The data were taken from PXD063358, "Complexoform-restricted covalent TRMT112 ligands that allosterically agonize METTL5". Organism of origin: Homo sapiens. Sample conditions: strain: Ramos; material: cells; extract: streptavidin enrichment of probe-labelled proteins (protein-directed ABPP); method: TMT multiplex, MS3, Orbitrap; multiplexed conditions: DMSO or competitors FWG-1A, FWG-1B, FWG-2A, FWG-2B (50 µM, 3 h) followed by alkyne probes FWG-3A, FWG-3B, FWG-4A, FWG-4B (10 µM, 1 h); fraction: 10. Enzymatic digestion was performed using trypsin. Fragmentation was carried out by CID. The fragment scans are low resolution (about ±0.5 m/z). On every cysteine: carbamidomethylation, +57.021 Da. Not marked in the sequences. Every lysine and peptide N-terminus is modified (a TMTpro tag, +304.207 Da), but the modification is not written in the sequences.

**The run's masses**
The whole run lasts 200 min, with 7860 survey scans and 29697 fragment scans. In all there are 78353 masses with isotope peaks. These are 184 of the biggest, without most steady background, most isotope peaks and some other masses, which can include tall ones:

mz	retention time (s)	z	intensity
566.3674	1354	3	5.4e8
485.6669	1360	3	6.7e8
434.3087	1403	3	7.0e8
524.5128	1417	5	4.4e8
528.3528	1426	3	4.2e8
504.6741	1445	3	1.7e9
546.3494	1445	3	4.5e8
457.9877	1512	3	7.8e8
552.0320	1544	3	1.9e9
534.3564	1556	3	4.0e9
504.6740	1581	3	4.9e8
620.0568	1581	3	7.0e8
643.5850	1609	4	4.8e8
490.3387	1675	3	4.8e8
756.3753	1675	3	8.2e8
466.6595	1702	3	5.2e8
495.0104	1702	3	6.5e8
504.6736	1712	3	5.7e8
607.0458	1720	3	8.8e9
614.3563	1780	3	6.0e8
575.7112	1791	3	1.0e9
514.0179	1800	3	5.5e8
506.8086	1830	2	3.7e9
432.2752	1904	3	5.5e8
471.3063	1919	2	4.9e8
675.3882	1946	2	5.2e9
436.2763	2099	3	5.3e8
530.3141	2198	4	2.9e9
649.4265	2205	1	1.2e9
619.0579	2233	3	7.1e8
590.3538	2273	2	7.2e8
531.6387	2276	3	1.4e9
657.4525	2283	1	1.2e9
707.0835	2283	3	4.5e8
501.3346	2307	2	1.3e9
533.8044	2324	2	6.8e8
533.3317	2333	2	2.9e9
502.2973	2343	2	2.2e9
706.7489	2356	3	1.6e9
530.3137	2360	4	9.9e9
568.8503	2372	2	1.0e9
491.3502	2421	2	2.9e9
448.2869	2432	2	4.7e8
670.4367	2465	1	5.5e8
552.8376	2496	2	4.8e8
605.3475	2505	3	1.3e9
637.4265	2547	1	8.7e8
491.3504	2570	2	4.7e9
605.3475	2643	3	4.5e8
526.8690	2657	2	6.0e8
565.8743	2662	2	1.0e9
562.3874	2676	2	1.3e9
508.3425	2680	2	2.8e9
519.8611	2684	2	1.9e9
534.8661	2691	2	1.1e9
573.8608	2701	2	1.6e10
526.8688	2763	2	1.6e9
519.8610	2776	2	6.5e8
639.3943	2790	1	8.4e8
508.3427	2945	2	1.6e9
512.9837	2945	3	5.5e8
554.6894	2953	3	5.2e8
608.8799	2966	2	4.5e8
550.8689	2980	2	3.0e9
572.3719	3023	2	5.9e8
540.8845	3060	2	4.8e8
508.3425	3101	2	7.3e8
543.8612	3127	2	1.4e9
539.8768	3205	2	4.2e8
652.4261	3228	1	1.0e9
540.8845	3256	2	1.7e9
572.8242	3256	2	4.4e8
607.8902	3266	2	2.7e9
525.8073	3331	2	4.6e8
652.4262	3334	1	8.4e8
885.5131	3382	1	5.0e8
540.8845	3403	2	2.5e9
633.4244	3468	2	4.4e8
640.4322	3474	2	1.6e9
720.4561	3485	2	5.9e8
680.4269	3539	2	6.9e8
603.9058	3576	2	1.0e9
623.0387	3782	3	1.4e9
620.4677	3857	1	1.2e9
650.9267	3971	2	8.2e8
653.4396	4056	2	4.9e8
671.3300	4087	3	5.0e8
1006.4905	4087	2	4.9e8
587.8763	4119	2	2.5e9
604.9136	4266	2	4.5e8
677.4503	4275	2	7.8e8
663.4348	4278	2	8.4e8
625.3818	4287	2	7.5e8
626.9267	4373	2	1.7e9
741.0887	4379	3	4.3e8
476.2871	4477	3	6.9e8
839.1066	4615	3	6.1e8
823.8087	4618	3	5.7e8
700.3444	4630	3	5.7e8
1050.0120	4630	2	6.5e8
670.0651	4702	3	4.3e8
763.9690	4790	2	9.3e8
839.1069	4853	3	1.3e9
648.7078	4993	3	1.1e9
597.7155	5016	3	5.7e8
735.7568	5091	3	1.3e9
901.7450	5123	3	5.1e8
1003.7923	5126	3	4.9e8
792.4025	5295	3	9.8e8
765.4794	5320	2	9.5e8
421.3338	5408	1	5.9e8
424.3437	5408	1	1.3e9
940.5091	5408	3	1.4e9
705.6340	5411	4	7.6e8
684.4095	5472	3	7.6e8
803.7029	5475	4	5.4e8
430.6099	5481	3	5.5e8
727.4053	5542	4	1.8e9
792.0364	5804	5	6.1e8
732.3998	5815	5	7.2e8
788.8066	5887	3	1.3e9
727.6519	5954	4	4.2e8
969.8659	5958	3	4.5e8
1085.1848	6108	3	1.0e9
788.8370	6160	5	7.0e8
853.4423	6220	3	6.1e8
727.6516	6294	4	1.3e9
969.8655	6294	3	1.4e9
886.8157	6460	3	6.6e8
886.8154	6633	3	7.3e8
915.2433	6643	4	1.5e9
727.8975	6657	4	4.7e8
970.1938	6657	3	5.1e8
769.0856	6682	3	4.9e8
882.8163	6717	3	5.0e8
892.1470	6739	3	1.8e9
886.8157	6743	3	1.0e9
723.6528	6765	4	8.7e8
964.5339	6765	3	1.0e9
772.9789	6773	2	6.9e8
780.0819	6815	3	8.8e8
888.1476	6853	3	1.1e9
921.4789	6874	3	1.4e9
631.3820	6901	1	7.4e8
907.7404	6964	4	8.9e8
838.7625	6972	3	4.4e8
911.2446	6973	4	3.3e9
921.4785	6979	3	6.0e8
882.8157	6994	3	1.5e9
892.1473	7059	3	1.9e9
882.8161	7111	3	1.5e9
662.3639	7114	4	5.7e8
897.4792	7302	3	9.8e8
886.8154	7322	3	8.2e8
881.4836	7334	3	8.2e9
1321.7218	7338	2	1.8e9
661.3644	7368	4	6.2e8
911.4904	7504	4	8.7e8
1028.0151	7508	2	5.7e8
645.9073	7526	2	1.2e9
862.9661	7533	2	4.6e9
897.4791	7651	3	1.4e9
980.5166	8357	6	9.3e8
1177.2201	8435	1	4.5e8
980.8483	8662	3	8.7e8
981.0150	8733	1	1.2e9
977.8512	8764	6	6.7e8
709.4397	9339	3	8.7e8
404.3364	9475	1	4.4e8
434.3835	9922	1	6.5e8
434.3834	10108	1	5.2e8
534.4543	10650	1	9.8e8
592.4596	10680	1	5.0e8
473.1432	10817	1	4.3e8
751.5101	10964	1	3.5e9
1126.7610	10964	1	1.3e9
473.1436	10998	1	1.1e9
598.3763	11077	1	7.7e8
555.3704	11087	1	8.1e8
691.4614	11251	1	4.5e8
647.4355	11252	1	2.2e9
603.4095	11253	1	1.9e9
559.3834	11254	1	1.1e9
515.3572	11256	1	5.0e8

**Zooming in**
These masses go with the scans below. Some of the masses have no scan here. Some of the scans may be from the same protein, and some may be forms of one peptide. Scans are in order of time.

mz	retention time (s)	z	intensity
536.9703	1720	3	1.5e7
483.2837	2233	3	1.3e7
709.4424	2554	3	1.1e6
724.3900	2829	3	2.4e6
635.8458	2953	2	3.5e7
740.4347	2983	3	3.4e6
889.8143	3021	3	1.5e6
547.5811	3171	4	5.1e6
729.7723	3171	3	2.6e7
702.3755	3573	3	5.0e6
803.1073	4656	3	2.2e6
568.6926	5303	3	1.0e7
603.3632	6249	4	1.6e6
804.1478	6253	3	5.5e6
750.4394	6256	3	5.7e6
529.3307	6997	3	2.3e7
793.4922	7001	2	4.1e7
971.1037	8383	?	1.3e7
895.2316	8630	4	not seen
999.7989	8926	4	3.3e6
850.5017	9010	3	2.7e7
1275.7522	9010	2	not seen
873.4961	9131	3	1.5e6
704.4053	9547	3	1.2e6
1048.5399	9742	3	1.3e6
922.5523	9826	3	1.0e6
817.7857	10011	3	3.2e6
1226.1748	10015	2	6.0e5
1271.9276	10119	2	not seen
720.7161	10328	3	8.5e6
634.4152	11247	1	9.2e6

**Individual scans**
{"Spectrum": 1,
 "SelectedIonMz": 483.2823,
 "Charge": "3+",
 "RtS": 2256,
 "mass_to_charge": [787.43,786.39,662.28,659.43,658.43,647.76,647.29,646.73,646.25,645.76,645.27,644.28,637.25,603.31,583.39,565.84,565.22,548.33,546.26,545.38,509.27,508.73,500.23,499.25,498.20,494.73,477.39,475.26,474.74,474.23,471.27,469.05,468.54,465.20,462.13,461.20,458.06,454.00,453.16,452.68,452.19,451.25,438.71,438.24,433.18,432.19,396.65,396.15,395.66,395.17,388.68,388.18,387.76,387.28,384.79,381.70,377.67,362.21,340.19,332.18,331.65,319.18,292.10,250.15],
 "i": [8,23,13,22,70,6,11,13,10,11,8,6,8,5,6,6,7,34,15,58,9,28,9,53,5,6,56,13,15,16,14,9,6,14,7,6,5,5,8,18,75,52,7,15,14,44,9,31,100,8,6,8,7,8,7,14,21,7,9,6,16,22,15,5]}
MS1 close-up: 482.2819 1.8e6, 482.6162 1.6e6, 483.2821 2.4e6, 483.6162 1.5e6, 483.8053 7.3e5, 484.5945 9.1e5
Interpretation: GHYQLLLSGR
Reliability: 99%
Lower-ranked matches: -
From: E3 ubiquitin-protein ligase MYCBP2 (MYCBP2, O75592)
Assigned peaks: 250.15 [b2++]; 319.18 [y3+]; 331.65 [b3++]; 362.21 [b1+]; 395.66 [b4++]; 432.19 [y4+]; 433.18 [y4+ iso1]; 452.19 [b5++]; 471.27 [a2+]; 477.39 [p-H2O+++]; 499.25 [b2+]; 500.23 [b2+ iso1]; 508.73 [b6++]; 545.38 [y5+]; 546.26 [y5+ iso1]; 644.28 [b3-H2O+]; 658.43 [y6+]; 659.43 [y6+ iso1]; 662.28 [b3+]; 786.39 [y7+]; 787.43 [y7+ iso1]

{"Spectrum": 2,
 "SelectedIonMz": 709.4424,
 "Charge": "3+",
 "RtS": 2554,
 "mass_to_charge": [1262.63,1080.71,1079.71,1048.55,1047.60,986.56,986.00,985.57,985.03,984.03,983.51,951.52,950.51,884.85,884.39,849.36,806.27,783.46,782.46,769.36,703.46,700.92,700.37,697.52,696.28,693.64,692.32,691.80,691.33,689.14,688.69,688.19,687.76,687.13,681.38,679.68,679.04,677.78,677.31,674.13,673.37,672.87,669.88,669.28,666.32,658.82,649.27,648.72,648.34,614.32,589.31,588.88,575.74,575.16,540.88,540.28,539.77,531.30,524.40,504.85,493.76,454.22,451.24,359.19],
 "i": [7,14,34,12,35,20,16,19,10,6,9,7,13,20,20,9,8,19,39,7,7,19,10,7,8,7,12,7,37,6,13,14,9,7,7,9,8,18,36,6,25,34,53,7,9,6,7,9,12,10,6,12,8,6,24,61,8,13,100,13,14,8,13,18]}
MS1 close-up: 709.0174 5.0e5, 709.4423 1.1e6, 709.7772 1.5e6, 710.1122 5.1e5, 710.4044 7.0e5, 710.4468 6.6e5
Interpretation: KVATAPPAPAYK
Reliability: 99%
Lower-ranked matches: -
From: Centrosome-associated protein 350 (CEP350, Q5VT06)
Assigned peaks: 451.24 [y1+]; 454.22 [b3++]; 504.85 [b4++]; 524.40 [y7++]; 540.28 [b5++]; 588.88 [b6++]; 614.32 [y2+]; 672.87 [b8++]; 703.46 [p-H2O+++]; 782.46 [y4+]; 783.46 [y4+ iso1]; 950.51 [y6+]; 951.52 [y6+ iso1]; 1047.60 [y7+]; 1048.55 [y7+ iso1]; 1079.71 [b5+]; 1080.71 [b5+ iso1]

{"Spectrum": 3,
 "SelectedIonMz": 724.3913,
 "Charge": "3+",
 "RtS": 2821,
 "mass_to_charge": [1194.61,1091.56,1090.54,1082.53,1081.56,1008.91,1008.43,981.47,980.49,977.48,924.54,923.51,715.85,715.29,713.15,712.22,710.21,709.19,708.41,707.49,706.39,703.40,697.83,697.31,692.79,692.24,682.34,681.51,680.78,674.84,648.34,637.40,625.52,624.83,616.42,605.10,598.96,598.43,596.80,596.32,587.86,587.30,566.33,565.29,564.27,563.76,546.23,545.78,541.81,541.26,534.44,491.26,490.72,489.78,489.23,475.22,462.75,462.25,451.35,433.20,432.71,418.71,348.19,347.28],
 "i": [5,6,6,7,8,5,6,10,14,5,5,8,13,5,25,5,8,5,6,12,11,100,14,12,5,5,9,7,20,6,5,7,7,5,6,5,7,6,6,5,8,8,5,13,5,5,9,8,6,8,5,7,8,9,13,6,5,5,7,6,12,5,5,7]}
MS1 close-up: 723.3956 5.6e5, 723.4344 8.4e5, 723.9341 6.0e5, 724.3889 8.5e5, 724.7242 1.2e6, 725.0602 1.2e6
Interpretation: QM[+15.9949]FHIITGPNM[+15.9949]GGK
Reliability: 99%
Lower-ranked matches: -
From: DNA mismatch repair protein Msh2 (MSH2, P43246)
Assigned peaks: 432.71 [b4++]; 451.35 [y1+]; 489.23 [b5++]; 541.26 [y8++]; 546.23 [b6++]; 565.29 [y3+]; 566.33 [y3+ iso1]; 587.30 [b7-H2O++]; 596.32 [b7++]; 624.83 [b8++]; 710.21 [b3-NH3+]; 923.51 [y6+]; 924.54 [y6+ iso1]; 977.48 [b5+]; 980.49 [y7+]; 981.47 [y7+ iso1]; 1081.56 [y8+]; 1090.54 [b6+]; 1194.61 [y9+]

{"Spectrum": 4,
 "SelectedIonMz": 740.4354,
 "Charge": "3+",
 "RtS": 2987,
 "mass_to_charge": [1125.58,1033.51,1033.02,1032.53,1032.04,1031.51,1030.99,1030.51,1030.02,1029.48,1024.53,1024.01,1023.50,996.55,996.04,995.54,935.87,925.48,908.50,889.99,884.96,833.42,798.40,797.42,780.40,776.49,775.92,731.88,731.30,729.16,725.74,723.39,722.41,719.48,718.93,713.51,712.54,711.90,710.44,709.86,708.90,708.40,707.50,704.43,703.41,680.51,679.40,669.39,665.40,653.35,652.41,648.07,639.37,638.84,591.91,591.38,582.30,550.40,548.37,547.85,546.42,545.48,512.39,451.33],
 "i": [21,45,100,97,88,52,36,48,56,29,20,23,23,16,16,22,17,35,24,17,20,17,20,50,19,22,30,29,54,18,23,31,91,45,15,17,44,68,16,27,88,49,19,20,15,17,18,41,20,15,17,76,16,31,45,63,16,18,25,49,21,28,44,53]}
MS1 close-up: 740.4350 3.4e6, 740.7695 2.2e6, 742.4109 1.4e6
Interpretation: KNTAASLQQW[+31.9898]K
Reliability: 90%
Lower-ranked matches: -
From: Survival motor neuron protein (SMN1, Q16637)
Assigned peaks: 451.33 [y1+]; 512.39 [b4++]; 547.85 [b5++]; 591.38 [b6++]; 648.07 [b7++]; 652.41 [y2-NH3+]; 669.39 [y2+]; 711.90 [b8++]; 775.92 [b9++]; 780.40 [y3-NH3+]; 797.42 [y3+]; 798.40 [y3+ iso1]; 884.96 [b10++]; 908.50 [y4-NH3+]; 925.48 [y4+]; 1023.50 [b4+]; 1125.58 [y6+]

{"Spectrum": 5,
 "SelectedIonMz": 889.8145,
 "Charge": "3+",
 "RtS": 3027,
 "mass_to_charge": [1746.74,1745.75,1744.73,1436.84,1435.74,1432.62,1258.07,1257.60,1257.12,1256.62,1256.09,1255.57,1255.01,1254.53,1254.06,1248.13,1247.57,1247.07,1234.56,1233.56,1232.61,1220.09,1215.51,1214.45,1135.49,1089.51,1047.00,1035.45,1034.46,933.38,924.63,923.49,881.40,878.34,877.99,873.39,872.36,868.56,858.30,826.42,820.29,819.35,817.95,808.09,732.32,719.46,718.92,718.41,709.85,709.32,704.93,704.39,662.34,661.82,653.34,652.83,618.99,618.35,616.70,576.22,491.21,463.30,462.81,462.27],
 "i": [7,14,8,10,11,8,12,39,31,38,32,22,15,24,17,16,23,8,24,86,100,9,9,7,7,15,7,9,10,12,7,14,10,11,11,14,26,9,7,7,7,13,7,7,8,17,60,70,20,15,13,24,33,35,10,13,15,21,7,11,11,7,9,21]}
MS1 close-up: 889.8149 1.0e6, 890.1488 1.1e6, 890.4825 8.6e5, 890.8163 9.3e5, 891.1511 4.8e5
Interpretation: WKPSQSLPTTNSGVSAQDR
Reliability: 99%
Lower-ranked matches: -
From: Enhancer of filamentation 1 (NEDD9, Q14511)
Assigned peaks: 462.27 [b2++]; 491.21 [b1+]; 576.22 [y5+]; 616.70 [y12++]; 618.35 [b5++]; 661.82 [b6++]; 718.41 [b7++]; 732.32 [y7+]; 817.95 [b9++]; 819.35 [y8+]; 820.29 [y8+ iso1]; 923.49 [b2+]; 924.63 [b2+ iso1]; 933.38 [y9+]; 1034.46 [y10+]; 1047.00 [b14++]; 1089.51 [y18++ or b4-H2O+]; 1135.49 [y11+]; 1214.45 [y12-H2O+]; 1215.51 [y12-NH3+]; 1232.61 [y12+]; 1233.56 [y12+ iso1]; 1247.57 [b18++]; 1432.62 [y14+]; 1435.74 [b7+]; 1436.84 [b7+ iso1]; 1744.73 [y17+]

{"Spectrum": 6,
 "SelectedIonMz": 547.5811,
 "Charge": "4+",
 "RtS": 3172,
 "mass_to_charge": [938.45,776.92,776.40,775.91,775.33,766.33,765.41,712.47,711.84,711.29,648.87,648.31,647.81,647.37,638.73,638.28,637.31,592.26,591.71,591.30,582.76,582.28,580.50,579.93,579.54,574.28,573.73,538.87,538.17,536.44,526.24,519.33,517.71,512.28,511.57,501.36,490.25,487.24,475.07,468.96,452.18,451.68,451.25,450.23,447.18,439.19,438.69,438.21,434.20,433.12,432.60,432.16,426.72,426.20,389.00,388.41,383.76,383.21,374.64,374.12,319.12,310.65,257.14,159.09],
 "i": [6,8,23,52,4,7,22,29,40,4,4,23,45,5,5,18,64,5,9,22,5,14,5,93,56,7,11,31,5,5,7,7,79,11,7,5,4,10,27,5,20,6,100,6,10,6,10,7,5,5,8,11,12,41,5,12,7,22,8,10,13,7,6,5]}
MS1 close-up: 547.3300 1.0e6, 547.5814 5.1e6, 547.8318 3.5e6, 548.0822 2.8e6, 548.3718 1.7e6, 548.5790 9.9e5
Against scan 4, the neutral mass is about 31.99 Da lighter. Shared peaks include scan 4's b4++, b6++, b7++, b8++, b9++ and y1+. Shifted by that mass: that scan's y2+ to 637.31, y3+ to 765.41.
Interpretation: KNTAASLQQWK
Reliability: 99%
Lower-ranked matches: -
From: Survival motor neuron protein (SMN1, Q16637)
Assigned peaks: 159.09 [W immonium]; 319.12 [y2++]; 383.21 [y3++]; 426.20 [b2++]; 447.18 [y4++]; 451.25 [y1+]; 512.28 [b4++]; 573.73 [y7-H2O++]; 591.30 [b6++]; 637.31 [y2+]; 638.28 [y2+ iso1]; 647.81 [b7++]; 711.84 [b8++]; 765.41 [y3+]; 766.33 [y3+ iso1]; 775.91 [b9++]

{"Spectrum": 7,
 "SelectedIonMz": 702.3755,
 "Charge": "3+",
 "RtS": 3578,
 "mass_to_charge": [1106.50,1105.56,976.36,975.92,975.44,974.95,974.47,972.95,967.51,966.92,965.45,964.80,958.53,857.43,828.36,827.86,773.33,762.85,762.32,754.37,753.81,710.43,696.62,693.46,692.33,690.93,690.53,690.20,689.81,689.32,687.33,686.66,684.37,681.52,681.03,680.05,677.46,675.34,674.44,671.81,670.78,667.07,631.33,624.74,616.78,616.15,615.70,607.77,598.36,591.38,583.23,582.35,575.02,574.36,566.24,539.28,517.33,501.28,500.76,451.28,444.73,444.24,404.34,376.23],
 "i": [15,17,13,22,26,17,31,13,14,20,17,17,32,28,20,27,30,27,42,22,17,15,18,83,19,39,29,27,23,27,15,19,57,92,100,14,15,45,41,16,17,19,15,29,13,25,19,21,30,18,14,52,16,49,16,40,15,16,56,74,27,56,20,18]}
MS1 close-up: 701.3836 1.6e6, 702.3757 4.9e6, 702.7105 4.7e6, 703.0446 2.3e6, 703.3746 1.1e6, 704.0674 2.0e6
Interpretation: AYPHNLM[+15.9949]TFQMK
Reliability: 99%
Lower-ranked matches: -
From: Translocating chain-associated membrane protein 1 (TRAM1, Q15629)
Assigned peaks: 376.23 [b1+]; 444.24 [b5++]; 451.28 [y1+]; 500.76 [b6++]; 539.28 [b2+]; 574.36 [b7++]; 582.35 [y2+]; 583.23 [y2+ iso1]; 624.74 [b8++]; 667.07 [y8++]; 692.33 [y3-H2O+]; 696.62 [p-H2O+++]; 710.43 [y3+]; 762.32 [b10++]; 773.33 [b4+]; 827.86 [b11++]; 857.43 [y4+]; 958.53 [y5+]; 1105.56 [y6+]; 1106.50 [y6+ iso1]

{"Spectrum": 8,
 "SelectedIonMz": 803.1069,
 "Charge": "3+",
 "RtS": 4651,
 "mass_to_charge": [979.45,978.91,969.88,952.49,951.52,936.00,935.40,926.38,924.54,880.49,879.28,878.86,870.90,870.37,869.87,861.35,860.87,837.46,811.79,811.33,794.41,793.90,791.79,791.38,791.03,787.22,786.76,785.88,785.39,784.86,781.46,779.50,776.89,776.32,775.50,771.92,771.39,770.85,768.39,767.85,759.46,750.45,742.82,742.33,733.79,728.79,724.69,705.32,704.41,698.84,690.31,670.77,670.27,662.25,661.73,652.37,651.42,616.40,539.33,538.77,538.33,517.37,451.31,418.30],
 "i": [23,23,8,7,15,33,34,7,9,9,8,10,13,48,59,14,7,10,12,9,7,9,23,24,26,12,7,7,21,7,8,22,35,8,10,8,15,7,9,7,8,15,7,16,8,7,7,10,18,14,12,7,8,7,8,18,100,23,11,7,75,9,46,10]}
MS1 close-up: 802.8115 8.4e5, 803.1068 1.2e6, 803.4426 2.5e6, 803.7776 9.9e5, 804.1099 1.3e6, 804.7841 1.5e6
Interpretation: IVVYTACNNGSSSVISK
Reliability: 99%
Lower-ranked matches: -
From: E3 ubiquitin-protein ligase MYCBP2 (MYCBP2, O75592)
Assigned peaks: 418.30 [b1+]; 451.31 [y1+]; 517.37 [b2+]; 538.33 [y2+]; 616.40 [b3+]; 651.42 [y3+]; 652.37 [y3+ iso1]; 670.27 [b9++]; 698.84 [b10++]; 728.79 [y11++]; 742.33 [b11++]; 750.45 [y4+]; 776.89 [b12-H2O++]; 779.50 [b4+]; 785.88 [b12++]; 837.46 [y5+]; 869.87 [b14-H2O++]; 878.86 [b14++]; 880.49 [b5+]; 924.54 [y6+]; 935.40 [b15++]; 951.52 [b6+]; 952.49 [b6+ iso1]; 979.45 [b16++]

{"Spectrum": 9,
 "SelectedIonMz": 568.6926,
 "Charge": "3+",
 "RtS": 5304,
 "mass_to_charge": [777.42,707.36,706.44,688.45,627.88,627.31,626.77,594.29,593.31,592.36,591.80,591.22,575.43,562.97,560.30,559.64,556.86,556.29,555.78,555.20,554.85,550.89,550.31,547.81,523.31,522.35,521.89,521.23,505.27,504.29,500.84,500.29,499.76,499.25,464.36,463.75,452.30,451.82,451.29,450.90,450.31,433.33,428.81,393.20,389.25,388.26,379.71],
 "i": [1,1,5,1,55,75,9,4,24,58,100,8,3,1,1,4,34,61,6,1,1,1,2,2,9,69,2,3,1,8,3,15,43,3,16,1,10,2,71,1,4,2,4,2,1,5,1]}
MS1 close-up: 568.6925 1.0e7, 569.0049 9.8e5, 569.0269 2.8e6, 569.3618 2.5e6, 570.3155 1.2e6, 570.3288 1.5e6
Interpretation: M[+15.9949]KNLAAK
Reliability: 85%
Lower-ranked matches: -
From: Serine/threonine-protein kinase 31 (STK31, Q9BXU1)
Assigned peaks: 451.29 [y1+]; 499.76 [b3++]; 504.29 [y2-H2O+]; 505.27 [y2-H2O+ iso1]; 522.35 [y2+]; 523.31 [y2+ iso1]; 556.29 [b4++]; 575.43 [y3-H2O+]; 591.80 [b5++]; 626.77 [y6++]; 706.44 [y4+]; 707.36 [y4+ iso1]

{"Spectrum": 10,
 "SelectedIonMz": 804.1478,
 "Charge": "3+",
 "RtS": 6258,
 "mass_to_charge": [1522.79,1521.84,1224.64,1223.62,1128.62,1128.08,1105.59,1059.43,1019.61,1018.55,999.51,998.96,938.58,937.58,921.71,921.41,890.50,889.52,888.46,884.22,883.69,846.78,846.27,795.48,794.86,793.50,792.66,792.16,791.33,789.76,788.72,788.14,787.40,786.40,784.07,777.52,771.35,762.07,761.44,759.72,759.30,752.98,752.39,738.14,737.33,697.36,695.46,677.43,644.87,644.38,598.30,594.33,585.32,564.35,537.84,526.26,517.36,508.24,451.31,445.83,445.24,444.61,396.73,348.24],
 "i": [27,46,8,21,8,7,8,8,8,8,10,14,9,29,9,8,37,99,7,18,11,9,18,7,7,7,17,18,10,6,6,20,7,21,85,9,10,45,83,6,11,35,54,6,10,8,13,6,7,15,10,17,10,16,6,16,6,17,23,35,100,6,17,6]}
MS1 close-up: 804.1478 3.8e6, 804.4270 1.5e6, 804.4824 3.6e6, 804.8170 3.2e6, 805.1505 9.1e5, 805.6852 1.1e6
Interpretation: HIIGLVPASISEPPPFK
Reliability: 99%
Lower-ranked matches: -
From: E3 ubiquitin-protein ligase MYCBP2 (MYCBP2, O75592)
Assigned peaks: 348.24 [y3++]; 396.73 [y4++]; 445.24 [y5++]; 451.31 [y1+]; 598.30 [y2+]; 644.38 [b10-H2O++ or y9-H2O++]; 677.43 [y3-H2O+]; 695.46 [y3+]; 737.33 [y11++]; 752.39 [b12-H2O++]; 761.44 [b12++]; 889.52 [y5+]; 890.50 [y5+ iso1]; 937.58 [b6+]; 938.58 [b6+ iso1]; 1018.55 [y6+]; 1105.59 [y7+]; 1521.84 [b12+]; 1522.79 [b12+ iso1]

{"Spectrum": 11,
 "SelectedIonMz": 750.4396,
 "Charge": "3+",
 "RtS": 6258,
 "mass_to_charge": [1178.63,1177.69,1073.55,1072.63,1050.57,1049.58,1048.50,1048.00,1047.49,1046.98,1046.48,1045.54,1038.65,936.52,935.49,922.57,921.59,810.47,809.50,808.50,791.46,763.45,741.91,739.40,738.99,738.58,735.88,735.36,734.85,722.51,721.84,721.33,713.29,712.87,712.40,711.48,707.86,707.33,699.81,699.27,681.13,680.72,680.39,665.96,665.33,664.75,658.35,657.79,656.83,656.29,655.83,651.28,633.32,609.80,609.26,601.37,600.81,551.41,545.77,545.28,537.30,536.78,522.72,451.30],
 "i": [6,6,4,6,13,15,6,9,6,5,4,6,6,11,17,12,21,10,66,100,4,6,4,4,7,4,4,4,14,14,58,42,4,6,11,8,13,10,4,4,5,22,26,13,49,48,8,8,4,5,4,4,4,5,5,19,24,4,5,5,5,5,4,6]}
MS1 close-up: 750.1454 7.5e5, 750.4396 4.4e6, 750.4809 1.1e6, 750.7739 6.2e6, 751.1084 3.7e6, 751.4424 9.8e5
Interpretation: FVLVGDHQQLPPLVLNR
Reliability: 99%
Lower-ranked matches: -
From: DNA replication ATP-dependent helicase/nuclease DNA2 (DNA2, P51530)
Assigned peaks: 536.78 [b7++]; 551.41 [b2+]; 600.81 [b8++]; 657.79 [y11++]; 665.33 [b9++]; 711.48 [y6+]; 712.40 [b10-H2O++]; 721.84 [b10++]; 763.45 [b4+]; 791.46 [y7-NH3+]; 808.50 [y7+]; 809.50 [y7+ iso1]; 921.59 [y8+]; 922.57 [y8+ iso1]; 935.49 [b6+]; 936.52 [b6+ iso1]; 1049.58 [y9+]; 1072.63 [b7+]; 1073.55 [b7+ iso1]; 1177.69 [y10+]

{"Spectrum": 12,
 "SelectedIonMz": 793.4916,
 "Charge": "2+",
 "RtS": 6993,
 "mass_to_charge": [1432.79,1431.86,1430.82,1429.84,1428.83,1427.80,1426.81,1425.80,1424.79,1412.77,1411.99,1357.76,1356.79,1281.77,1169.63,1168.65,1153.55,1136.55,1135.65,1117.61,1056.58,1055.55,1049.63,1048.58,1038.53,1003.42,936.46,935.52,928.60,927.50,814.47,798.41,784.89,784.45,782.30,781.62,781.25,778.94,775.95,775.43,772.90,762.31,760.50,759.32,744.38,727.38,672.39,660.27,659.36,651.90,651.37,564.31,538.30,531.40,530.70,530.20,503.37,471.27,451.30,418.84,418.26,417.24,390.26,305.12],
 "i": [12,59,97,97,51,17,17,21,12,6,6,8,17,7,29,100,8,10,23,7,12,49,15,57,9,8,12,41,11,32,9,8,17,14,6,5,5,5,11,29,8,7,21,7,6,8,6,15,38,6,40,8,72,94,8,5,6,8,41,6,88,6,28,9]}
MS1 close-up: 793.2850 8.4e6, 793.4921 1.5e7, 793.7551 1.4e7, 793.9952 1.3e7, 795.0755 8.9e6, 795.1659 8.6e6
Interpretation: IIQEFLSK
Reliability: 99%
Lower-ranked matches: -
From: DNA mismatch repair protein Msh2 (MSH2, P43246)
Assigned peaks: 390.26 [a1+]; 418.26 [b1+]; 451.30 [y1+]; 503.37 [a2+]; 531.40 [b2+]; 538.30 [y2+]; 651.37 [y3+]; 659.36 [b3+]; 660.27 [b3+ iso1]; 784.45 [p-H2O++]; 798.41 [y4+]; 927.50 [y5+]; 928.60 [y5+ iso1]; 935.52 [b5+]; 936.46 [b5+ iso1]; 1038.53 [y6-NH3+]; 1048.58 [b6+]; 1049.63 [b6+ iso1]; 1055.55 [y6+]; 1056.58 [y6+ iso1]; 1117.61 [b7-H2O+]; 1135.65 [b7+]; 1136.55 [b7+ iso1]; 1168.65 [y7+]; 1169.63 [y7+ iso1]

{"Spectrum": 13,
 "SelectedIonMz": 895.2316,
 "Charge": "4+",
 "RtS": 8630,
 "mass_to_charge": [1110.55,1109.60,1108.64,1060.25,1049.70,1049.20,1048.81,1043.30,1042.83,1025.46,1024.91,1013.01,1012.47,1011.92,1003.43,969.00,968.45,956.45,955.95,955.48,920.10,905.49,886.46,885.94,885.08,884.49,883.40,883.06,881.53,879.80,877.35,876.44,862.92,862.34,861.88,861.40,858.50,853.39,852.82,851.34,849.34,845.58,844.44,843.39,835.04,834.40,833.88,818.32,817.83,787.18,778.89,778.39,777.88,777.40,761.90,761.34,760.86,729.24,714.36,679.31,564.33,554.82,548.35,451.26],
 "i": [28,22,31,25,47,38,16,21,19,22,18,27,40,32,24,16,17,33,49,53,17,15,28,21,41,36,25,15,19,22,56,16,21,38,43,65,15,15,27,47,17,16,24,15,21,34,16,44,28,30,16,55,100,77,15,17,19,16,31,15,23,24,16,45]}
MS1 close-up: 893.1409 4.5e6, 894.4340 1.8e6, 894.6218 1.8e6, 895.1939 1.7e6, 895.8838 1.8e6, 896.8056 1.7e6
Interpretation: M[+15.9949]YVPALIFGQLLTSSNYDDDEKK via the M+2 peak
Reliability: 75%
Lower-ranked matches: M[+15.9949]YVPALIFGQLLTSSN[+0.9840]YDDDEKK via the M+1 peak - 20%
From: DNA topoisomerase 2-alpha (TOP2A, P11388)
Assigned peaks, taking the likeliest candidate: 451.26 [y1+]; 714.36 [b3+]; 777.88 [b11++]; 834.40 [b12++]; 861.40 [y17+++ or y9++]; 883.40 [y2+]; 884.49 [b13++]; 955.48 [y11++]; 1011.92 [y12++]; 1108.64 [b7+]; 1109.60 [b7+ iso1]; 1110.55 [y4-NH3+ or b17++]

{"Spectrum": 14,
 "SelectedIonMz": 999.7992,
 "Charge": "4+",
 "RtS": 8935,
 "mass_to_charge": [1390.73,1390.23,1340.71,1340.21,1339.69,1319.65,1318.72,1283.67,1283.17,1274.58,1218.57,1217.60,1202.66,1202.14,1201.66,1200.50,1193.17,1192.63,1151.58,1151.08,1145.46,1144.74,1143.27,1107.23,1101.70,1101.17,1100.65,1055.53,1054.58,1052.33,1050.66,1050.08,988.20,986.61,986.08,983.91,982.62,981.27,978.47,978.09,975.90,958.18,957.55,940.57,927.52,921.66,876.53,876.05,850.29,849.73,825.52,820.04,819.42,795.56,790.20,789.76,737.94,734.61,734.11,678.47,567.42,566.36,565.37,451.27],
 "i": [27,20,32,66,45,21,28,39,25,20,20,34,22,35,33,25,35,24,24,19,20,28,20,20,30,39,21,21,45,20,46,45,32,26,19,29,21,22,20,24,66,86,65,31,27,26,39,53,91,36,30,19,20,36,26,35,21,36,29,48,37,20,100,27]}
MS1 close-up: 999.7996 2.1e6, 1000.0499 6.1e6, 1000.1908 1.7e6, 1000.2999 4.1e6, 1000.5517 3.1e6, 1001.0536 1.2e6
Interpretation: KLLGLPEDYLYGQTTTYLTYNDFINK
Reliability: 99%
Lower-ranked matches: -
From: DNA topoisomerase 2-alpha (TOP2A, P11388)
Assigned peaks: 451.27 [y1+]; 565.37 [y2+]; 566.36 [y2+ iso1]; 567.42 [b5++]; 678.47 [y3+]; 737.94 [b8++]; 819.42 [b9++]; 825.52 [y4+]; 876.05 [b10++]; 940.57 [y5+]; 957.55 [b11++]; 986.08 [b12++]; 1050.08 [b13++]; 1054.58 [y6+]; 1055.53 [y6+ iso1]; 1100.65 [b14++]; 1151.58 [b15++]; 1192.63 [b16-H2O++]; 1202.14 [b16++]; 1217.60 [y7+]; 1218.57 [y7+ iso1]; 1283.67 [b17++]; 1318.72 [y8+]; 1319.65 [y8+ iso1]; 1340.21 [b18++]; 1390.73 [b19++]

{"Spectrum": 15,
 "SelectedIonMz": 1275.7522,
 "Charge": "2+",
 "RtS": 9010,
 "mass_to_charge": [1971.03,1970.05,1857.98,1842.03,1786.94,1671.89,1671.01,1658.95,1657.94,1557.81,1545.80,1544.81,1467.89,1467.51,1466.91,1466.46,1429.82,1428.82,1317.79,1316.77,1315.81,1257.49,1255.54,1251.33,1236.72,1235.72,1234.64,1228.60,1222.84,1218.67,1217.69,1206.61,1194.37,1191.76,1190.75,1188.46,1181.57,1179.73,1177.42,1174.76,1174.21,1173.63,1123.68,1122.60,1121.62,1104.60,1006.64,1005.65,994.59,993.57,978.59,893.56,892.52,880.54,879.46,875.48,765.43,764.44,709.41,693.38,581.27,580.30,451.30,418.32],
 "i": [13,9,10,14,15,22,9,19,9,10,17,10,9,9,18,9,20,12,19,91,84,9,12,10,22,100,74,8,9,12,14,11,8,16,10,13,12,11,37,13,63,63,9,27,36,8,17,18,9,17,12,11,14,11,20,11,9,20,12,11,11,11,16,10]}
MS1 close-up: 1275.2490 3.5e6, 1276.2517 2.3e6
Interpretation: LYQGINQLPNVIQALEK via the M+1 peak
Reliability: 45%
Lower-ranked matches: LYQGINQ[+0.9840]LPNVIQALEK - 25%; LYQGINQLPN[+0.9840]VIQALEK - 20%; LYQGIN[+0.9840]QLPNVIQALEK - 10%
From: DNA mismatch repair protein Msh2 (MSH2, P43246)
Assigned peaks, taking the likeliest candidate: 418.32 [b1+]; 451.30 [y1+]; 580.30 [y2+]; 693.38 [y3+]; 709.41 [b3+]; 764.44 [y4+]; 765.43 [y4+ iso1]; 875.48 [y5-NH3+]; 879.46 [b5+]; 880.54 [b5+ iso1]; 892.52 [y5+]; 993.57 [b6+]; 994.59 [b6+ iso1]; 1005.65 [y6+]; 1104.60 [b7-NH3+ or y7+]; 1121.62 [b7+]; 1122.60 [b7+ iso1]; 1217.69 [b8-NH3+]; 1234.64 [b8+]; 1315.81 [y9+]; 1428.82 [y10+]; 1544.81 [b11+]; 1657.94 [b12+]; 1671.01 [y12+]; 1970.05 [b15+]

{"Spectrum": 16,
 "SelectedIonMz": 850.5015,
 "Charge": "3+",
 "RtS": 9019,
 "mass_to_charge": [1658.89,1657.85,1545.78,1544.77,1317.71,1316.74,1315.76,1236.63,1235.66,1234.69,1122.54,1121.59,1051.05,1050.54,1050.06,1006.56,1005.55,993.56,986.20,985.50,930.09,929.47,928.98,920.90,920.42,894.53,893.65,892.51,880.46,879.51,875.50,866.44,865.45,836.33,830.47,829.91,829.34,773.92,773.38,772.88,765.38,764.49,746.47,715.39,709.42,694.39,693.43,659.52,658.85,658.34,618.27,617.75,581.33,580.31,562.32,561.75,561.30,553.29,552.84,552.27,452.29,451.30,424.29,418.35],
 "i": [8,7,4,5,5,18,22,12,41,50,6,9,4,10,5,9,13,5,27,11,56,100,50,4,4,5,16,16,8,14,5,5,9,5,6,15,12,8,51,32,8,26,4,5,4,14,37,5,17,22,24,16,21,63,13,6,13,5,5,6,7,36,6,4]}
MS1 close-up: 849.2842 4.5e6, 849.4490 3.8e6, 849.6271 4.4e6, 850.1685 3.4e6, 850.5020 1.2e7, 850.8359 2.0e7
Interpretation: LYQGINQLPNVIQALEK
Reliability: 99%
Lower-ranked matches: -
From: DNA mismatch repair protein Msh2 (MSH2, P43246)
Assigned peaks: 418.35 [b1+]; 451.30 [y1+]; 452.29 [y1+ iso1]; 552.84 [y7++]; 561.30 [b7++]; 580.31 [y2+]; 618.27 [b8++]; 658.34 [y9++]; 693.43 [y3+]; 694.39 [y3+ iso1]; 709.42 [b3+]; 746.47 [y4-H2O+]; 764.49 [y4+]; 765.38 [y4+ iso1]; 773.38 [b11++]; 829.91 [b12++]; 875.50 [y5-NH3+]; 879.51 [b5+]; 880.46 [b5+ iso1]; 892.51 [y5+]; 929.47 [b14++]; 985.50 [b15++ or y15++]; 993.56 [b6+]; 1005.55 [y6+]; 1006.56 [y6+ iso1]; 1050.54 [b16++]; 1121.59 [b7+]; 1122.54 [b7+ iso1]; 1234.69 [b8+]; 1235.66 [b8+ iso1]; 1315.76 [y9+]; 1316.74 [y9+ iso1]; 1544.77 [b11+]; 1545.78 [b11+ iso1]; 1657.85 [b12+]; 1658.89 [b12+ iso1]

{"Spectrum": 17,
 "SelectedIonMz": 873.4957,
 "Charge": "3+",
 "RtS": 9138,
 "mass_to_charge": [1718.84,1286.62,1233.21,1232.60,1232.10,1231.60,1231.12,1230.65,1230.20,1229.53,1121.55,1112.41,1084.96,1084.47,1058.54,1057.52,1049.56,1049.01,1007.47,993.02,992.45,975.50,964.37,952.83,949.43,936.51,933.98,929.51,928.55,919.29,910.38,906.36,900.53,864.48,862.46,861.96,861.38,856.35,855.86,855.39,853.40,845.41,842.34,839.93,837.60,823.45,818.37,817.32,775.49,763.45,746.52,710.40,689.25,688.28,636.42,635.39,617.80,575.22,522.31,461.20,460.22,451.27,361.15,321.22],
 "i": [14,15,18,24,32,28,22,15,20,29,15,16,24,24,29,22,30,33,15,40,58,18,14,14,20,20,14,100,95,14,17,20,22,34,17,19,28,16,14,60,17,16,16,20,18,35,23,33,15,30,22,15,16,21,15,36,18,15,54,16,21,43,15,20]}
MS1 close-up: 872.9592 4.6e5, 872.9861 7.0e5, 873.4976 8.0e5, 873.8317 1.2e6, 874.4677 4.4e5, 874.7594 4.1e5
Interpretation: FEELLANLLNEQHQIAK
Reliability: 99%
Lower-ranked matches: -
From: YY1-associated protein 1 (YY1AP1, Q9H869)
Assigned peaks: 451.27 [y1+]; 522.31 [y2+]; 617.80 [b8++]; 635.39 [y3+]; 710.40 [b3+]; 746.52 [y4-NH3+]; 763.45 [y4+]; 823.45 [b4+]; 842.34 [y12++]; 900.53 [y5+]; 928.55 [b13++]; 936.51 [b5+]; 992.45 [b14++]; 1007.47 [b6+]; 1049.01 [b15++]; 1084.96 [b16++]; 1121.55 [b7+]; 1718.84 [b12+]

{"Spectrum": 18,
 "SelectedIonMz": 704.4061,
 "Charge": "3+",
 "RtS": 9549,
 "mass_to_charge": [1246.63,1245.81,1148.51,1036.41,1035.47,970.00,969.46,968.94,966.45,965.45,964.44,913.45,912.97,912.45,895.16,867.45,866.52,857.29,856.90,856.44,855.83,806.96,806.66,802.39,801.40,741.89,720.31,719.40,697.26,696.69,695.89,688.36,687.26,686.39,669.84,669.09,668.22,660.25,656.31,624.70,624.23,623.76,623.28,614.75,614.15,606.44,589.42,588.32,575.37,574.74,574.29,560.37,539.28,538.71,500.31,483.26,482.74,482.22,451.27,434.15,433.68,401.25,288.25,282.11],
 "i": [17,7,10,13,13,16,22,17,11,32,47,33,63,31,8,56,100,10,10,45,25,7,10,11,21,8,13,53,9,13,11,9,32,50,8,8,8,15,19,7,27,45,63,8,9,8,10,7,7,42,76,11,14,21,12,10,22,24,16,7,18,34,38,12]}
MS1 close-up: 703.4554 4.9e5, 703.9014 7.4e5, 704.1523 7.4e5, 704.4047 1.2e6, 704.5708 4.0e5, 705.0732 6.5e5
Interpretation: LTSIFPIAYDGEVLLR
Reliability: 99%
Lower-ranked matches: -
From: E3 ubiquitin-protein ligase MYCBP2 (MYCBP2, O75592)
Assigned peaks: 288.25 [y2+]; 401.25 [y3+]; 482.74 [y8++]; 500.31 [y4+]; 574.29 [b8++]; 574.74 [y10++]; 588.32 [b3-H2O+]; 606.44 [b3+]; 623.28 [y11++]; 656.31 [b9++]; 686.39 [y6+]; 697.26 [y12++]; 719.40 [b4+]; 720.31 [b4+ iso1]; 741.89 [b11++]; 801.40 [y7+]; 802.39 [y7+ iso1]; 806.66 [b12++]; 856.44 [b13++]; 866.52 [b5+]; 867.45 [b5+ iso1]; 912.97 [b14++]; 964.44 [y8+]; 965.45 [y8+ iso1]; 968.94 [b15++]; 1035.47 [y9+]; 1148.51 [y10+]; 1245.81 [y11+]

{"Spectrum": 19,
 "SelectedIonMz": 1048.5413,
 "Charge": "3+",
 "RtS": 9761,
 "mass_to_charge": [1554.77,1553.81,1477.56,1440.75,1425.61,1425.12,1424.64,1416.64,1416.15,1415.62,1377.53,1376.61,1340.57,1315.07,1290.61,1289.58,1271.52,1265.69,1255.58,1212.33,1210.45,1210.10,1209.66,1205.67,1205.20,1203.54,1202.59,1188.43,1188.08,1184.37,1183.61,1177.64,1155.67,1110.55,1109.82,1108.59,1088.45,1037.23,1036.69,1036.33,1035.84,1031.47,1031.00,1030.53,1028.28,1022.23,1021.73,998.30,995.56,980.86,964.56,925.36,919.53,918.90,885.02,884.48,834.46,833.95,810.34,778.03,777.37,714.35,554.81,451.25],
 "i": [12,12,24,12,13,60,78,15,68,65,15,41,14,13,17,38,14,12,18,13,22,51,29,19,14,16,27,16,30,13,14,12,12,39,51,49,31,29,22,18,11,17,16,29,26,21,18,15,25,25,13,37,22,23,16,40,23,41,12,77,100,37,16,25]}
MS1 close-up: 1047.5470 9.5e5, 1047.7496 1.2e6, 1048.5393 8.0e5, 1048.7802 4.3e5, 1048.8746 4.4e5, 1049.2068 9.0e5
Interpretation: M[+15.9949]YVPALIFGQLLTSSNYDDDEK
Reliability: 99%
Lower-ranked matches: -
From: DNA topoisomerase 2-alpha (TOP2A, P11388)
Assigned peaks: 451.25 [y1+]; 714.35 [b3+]; 777.37 [b11++]; 810.34 [y4+]; 833.95 [b12++]; 884.48 [b13++]; 925.36 [y5+]; 995.56 [b6+]; 1088.45 [y6+]; 1108.59 [b7+]; 1109.82 [b17++]; 1202.59 [y7+]; 1203.54 [y7+ iso1]; 1255.58 [b8+]; 1271.52 [y8-H2O+]; 1289.58 [y8+]; 1290.61 [y8+ iso1]; 1376.61 [y9+]; 1377.53 [y9+ iso1]; 1440.75 [b10+]; 1477.56 [y10+]; 1553.81 [b11+]; 1554.77 [b11+ iso1]

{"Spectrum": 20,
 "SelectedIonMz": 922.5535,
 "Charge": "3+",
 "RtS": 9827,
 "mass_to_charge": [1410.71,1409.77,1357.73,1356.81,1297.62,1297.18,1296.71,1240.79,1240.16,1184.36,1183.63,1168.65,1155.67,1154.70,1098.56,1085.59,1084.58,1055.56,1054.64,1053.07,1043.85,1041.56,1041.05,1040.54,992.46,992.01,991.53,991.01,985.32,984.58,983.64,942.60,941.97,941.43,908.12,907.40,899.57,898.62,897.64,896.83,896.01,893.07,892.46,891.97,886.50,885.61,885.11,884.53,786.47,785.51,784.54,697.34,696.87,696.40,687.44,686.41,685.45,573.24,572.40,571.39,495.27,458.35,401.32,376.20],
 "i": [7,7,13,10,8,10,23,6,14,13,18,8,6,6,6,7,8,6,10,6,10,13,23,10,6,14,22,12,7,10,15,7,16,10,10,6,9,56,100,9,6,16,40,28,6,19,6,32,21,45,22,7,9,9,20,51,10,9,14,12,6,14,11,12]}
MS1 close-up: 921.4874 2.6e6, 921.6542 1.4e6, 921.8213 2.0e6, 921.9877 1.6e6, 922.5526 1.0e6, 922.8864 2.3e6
Interpretation: APVIVIPQSSISTNAVVVDLGLIR
Reliability: 99%
Lower-ranked matches: -
From: Intermembrane lipid transfer protein VPS13C (VPS13C, Q709C8)
Assigned peaks: 376.20 [b1+]; 401.32 [y3+]; 458.35 [y4+]; 571.39 [y5+]; 572.40 [b3+]; 685.45 [b4+]; 686.41 [y6+]; 687.44 [y6+ iso1]; 784.54 [b5+]; 785.51 [y7+]; 786.47 [y7+ iso1]; 884.53 [y8+]; 892.46 [b15++]; 897.64 [b6+]; 898.62 [b6+ iso1]; 941.97 [b16++]; 983.64 [y9+]; 984.58 [y9+ iso1]; 991.01 [b17++]; 992.01 [y19++]; 1040.54 [b18++]; 1041.56 [y20++]; 1054.64 [y10+]; 1055.56 [y10+ iso1]; 1154.70 [b20++]; 1168.65 [y11+]; 1183.63 [b21++]; 1240.16 [b22++]; 1296.71 [b10+]; 1356.81 [y13+]; 1409.77 [b11+]

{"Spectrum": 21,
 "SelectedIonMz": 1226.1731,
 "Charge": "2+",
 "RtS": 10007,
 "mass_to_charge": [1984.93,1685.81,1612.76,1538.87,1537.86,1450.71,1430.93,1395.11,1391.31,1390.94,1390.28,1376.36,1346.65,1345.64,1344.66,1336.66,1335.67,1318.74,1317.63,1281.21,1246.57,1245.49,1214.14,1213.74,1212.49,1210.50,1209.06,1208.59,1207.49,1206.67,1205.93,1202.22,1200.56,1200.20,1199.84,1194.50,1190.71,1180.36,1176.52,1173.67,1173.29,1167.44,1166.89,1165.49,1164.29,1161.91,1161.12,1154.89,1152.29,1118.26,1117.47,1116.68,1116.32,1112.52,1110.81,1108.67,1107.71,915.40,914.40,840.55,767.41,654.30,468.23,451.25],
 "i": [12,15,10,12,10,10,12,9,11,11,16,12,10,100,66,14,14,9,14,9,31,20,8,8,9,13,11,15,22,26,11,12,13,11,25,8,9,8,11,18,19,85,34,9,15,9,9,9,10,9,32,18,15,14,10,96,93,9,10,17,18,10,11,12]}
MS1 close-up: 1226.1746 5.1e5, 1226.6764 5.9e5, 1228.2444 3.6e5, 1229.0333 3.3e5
Interpretation: YWLFSDEVPGLFIEK
Reliability: 99%
Lower-ranked matches: -
From: Tyrosine-protein kinase BAZ1B (BAZ1B, Q9UIG0)
Assigned peaks: 451.25 [y1+]; 468.23 [b1+]; 654.30 [b2+]; 767.41 [b3+]; 840.55 [y4+]; 914.40 [b4+]; 1107.71 [y7+]; 1116.68 [b6+]; 1206.67 [y8+]; 1207.49 [y8+ iso1]; 1245.49 [b7+]; 1335.67 [y9+]; 1336.66 [y9+ iso1]; 1344.66 [b8+]; 1450.71 [y10+]; 1537.86 [y11+]; 1538.87 [y11+ iso1]

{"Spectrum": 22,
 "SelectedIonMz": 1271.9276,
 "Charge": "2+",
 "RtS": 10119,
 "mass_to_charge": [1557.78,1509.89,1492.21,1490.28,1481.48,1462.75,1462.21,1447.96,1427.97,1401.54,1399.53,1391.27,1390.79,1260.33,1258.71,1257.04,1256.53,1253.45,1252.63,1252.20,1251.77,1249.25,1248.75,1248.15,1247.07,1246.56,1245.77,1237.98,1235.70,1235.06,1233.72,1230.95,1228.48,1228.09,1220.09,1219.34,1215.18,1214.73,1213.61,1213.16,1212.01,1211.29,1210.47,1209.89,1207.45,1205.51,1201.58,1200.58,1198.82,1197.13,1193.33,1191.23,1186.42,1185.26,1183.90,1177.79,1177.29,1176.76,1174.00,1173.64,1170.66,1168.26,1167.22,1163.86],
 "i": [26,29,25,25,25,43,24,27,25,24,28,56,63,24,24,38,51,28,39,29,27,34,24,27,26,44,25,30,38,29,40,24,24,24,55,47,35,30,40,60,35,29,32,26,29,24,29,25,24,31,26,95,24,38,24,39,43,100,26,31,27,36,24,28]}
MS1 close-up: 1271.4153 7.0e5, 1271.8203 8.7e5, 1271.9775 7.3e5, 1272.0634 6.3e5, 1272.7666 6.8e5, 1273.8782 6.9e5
Interpretation: unknown

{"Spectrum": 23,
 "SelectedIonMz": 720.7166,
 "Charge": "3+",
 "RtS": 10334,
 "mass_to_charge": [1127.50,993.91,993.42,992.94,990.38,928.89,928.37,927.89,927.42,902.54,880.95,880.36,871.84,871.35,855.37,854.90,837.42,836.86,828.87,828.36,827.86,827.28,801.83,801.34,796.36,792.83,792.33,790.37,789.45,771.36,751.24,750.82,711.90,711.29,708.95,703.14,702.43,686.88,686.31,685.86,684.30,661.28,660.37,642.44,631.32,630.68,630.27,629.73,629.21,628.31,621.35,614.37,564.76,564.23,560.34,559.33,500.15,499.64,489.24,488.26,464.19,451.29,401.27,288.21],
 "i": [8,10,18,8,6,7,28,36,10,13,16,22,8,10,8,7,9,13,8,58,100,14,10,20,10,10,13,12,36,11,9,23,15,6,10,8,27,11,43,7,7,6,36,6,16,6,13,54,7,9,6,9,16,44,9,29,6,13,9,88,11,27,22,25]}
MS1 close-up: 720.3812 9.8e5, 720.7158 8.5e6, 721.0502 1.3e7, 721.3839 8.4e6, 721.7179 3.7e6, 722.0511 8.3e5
Interpretation: GVSTFMAEMLETASILR
Reliability: 99%
Lower-ranked matches: -
From: DNA mismatch repair protein Msh2 (MSH2, P43246)
Assigned peaks: 288.21 [y2+]; 401.27 [y3+]; 488.26 [y4+]; 489.24 [y4+ iso1]; 559.33 [y5+]; 560.34 [y5+ iso1]; 564.23 [b8++]; 629.73 [b9++]; 631.32 [b4-H2O+]; 642.44 [y6-H2O+]; 660.37 [y6+]; 661.28 [y6+ iso1]; 686.31 [b10++]; 750.82 [b11++]; 789.45 [y7+]; 790.37 [y7+ iso1]; 796.36 [b5+]; 801.34 [b12++]; 827.86 [b13-H2O++]; 836.86 [b13++]; 880.36 [b14++]; 902.54 [y8+]; 927.42 [b6+]; 927.89 [b15-H2O++]; 993.42 [b16++]; 1127.50 [b8+]

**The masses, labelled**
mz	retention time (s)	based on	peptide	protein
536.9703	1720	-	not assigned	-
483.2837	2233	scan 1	GHYQLLLSGR	MYCBP2
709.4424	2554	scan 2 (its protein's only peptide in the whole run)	KVATAPPAPAYK	CEP350 (rests on one peptide)
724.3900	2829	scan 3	QM[+15.9949]FHIITGPNM[+15.9949]GGK	MSH2
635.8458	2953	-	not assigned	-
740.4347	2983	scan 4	KNTAASLQQW[+31.9898]K	SMN1
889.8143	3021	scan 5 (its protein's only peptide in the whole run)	WKPSQSLPTTNSGVSAQDR	NEDD9 (rests on one peptide)
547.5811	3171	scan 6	KNTAASLQQWK	SMN1
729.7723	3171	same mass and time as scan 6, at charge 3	KNTAASLQQWK	SMN1
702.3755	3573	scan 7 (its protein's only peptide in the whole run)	AYPHNLM[+15.9949]TFQMK	TRAM1 (rests on one peptide)
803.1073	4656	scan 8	IVVYTACNNGSSSVISK	MYCBP2
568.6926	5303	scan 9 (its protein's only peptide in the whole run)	M[+15.9949]KNLAAK	STK31 (rests on one peptide)
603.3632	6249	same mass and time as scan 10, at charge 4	HIIGLVPASISEPPPFK	MYCBP2
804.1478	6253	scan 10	HIIGLVPASISEPPPFK	MYCBP2
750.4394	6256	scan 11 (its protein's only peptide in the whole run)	FVLVGDHQQLPPLVLNR	DNA2 (rests on one peptide)
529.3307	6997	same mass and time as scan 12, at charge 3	IIQEFLSK	MSH2
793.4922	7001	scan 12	IIQEFLSK	MSH2
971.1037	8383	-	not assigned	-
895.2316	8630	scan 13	M[+15.9949]YVPALIFGQLLTSSNYDDDEKK via the M+2 peak (uncertain)	TOP2A
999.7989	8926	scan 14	KLLGLPEDYLYGQTTTYLTYNDFINK	TOP2A
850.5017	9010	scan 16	LYQGINQLPNVIQALEK	MSH2
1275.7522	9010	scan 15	LYQGINQLPNVIQALEK via the M+1 peak (uncertain)	MSH2
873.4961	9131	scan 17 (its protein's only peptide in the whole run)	FEELLANLLNEQHQIAK	YY1AP1 (rests on one peptide)
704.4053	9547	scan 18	LTSIFPIAYDGEVLLR	MYCBP2
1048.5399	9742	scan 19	M[+15.9949]YVPALIFGQLLTSSNYDDDEK	TOP2A
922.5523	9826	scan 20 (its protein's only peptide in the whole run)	APVIVIPQSSISTNAVVVDLGLIR	VPS13C (rests on one peptide)
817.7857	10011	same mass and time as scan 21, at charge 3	YWLFSDEVPGLFIEK	BAZ1B
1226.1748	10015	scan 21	YWLFSDEVPGLFIEK	BAZ1B
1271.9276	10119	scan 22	not assigned	-
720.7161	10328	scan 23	GVSTFMAEMLETASILR	MSH2
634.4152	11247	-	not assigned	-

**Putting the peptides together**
- Scans 1, 8, 10 and 18: 4 peptides of E3 ubiquitin-protein ligase MYCBP2 (MYCBP2, O75592). These scans cover residues 62-71, 639-655, 1085-1101 and 1602-1617 of its 4678 residues.
- Scans 3, 12, 15, 16 and 23: 4 peptides of DNA mismatch repair protein Msh2 (MSH2, P43246). These scans cover residues 407-423, 662-675, 721-737 and 883-890 of its 934 residues.
- Scans 13, 14 and 19: 3 peptides of DNA topoisomerase 2-alpha (TOP2A, P11388). These scans cover residues 135-157 and 676-701 of its 1531 residues.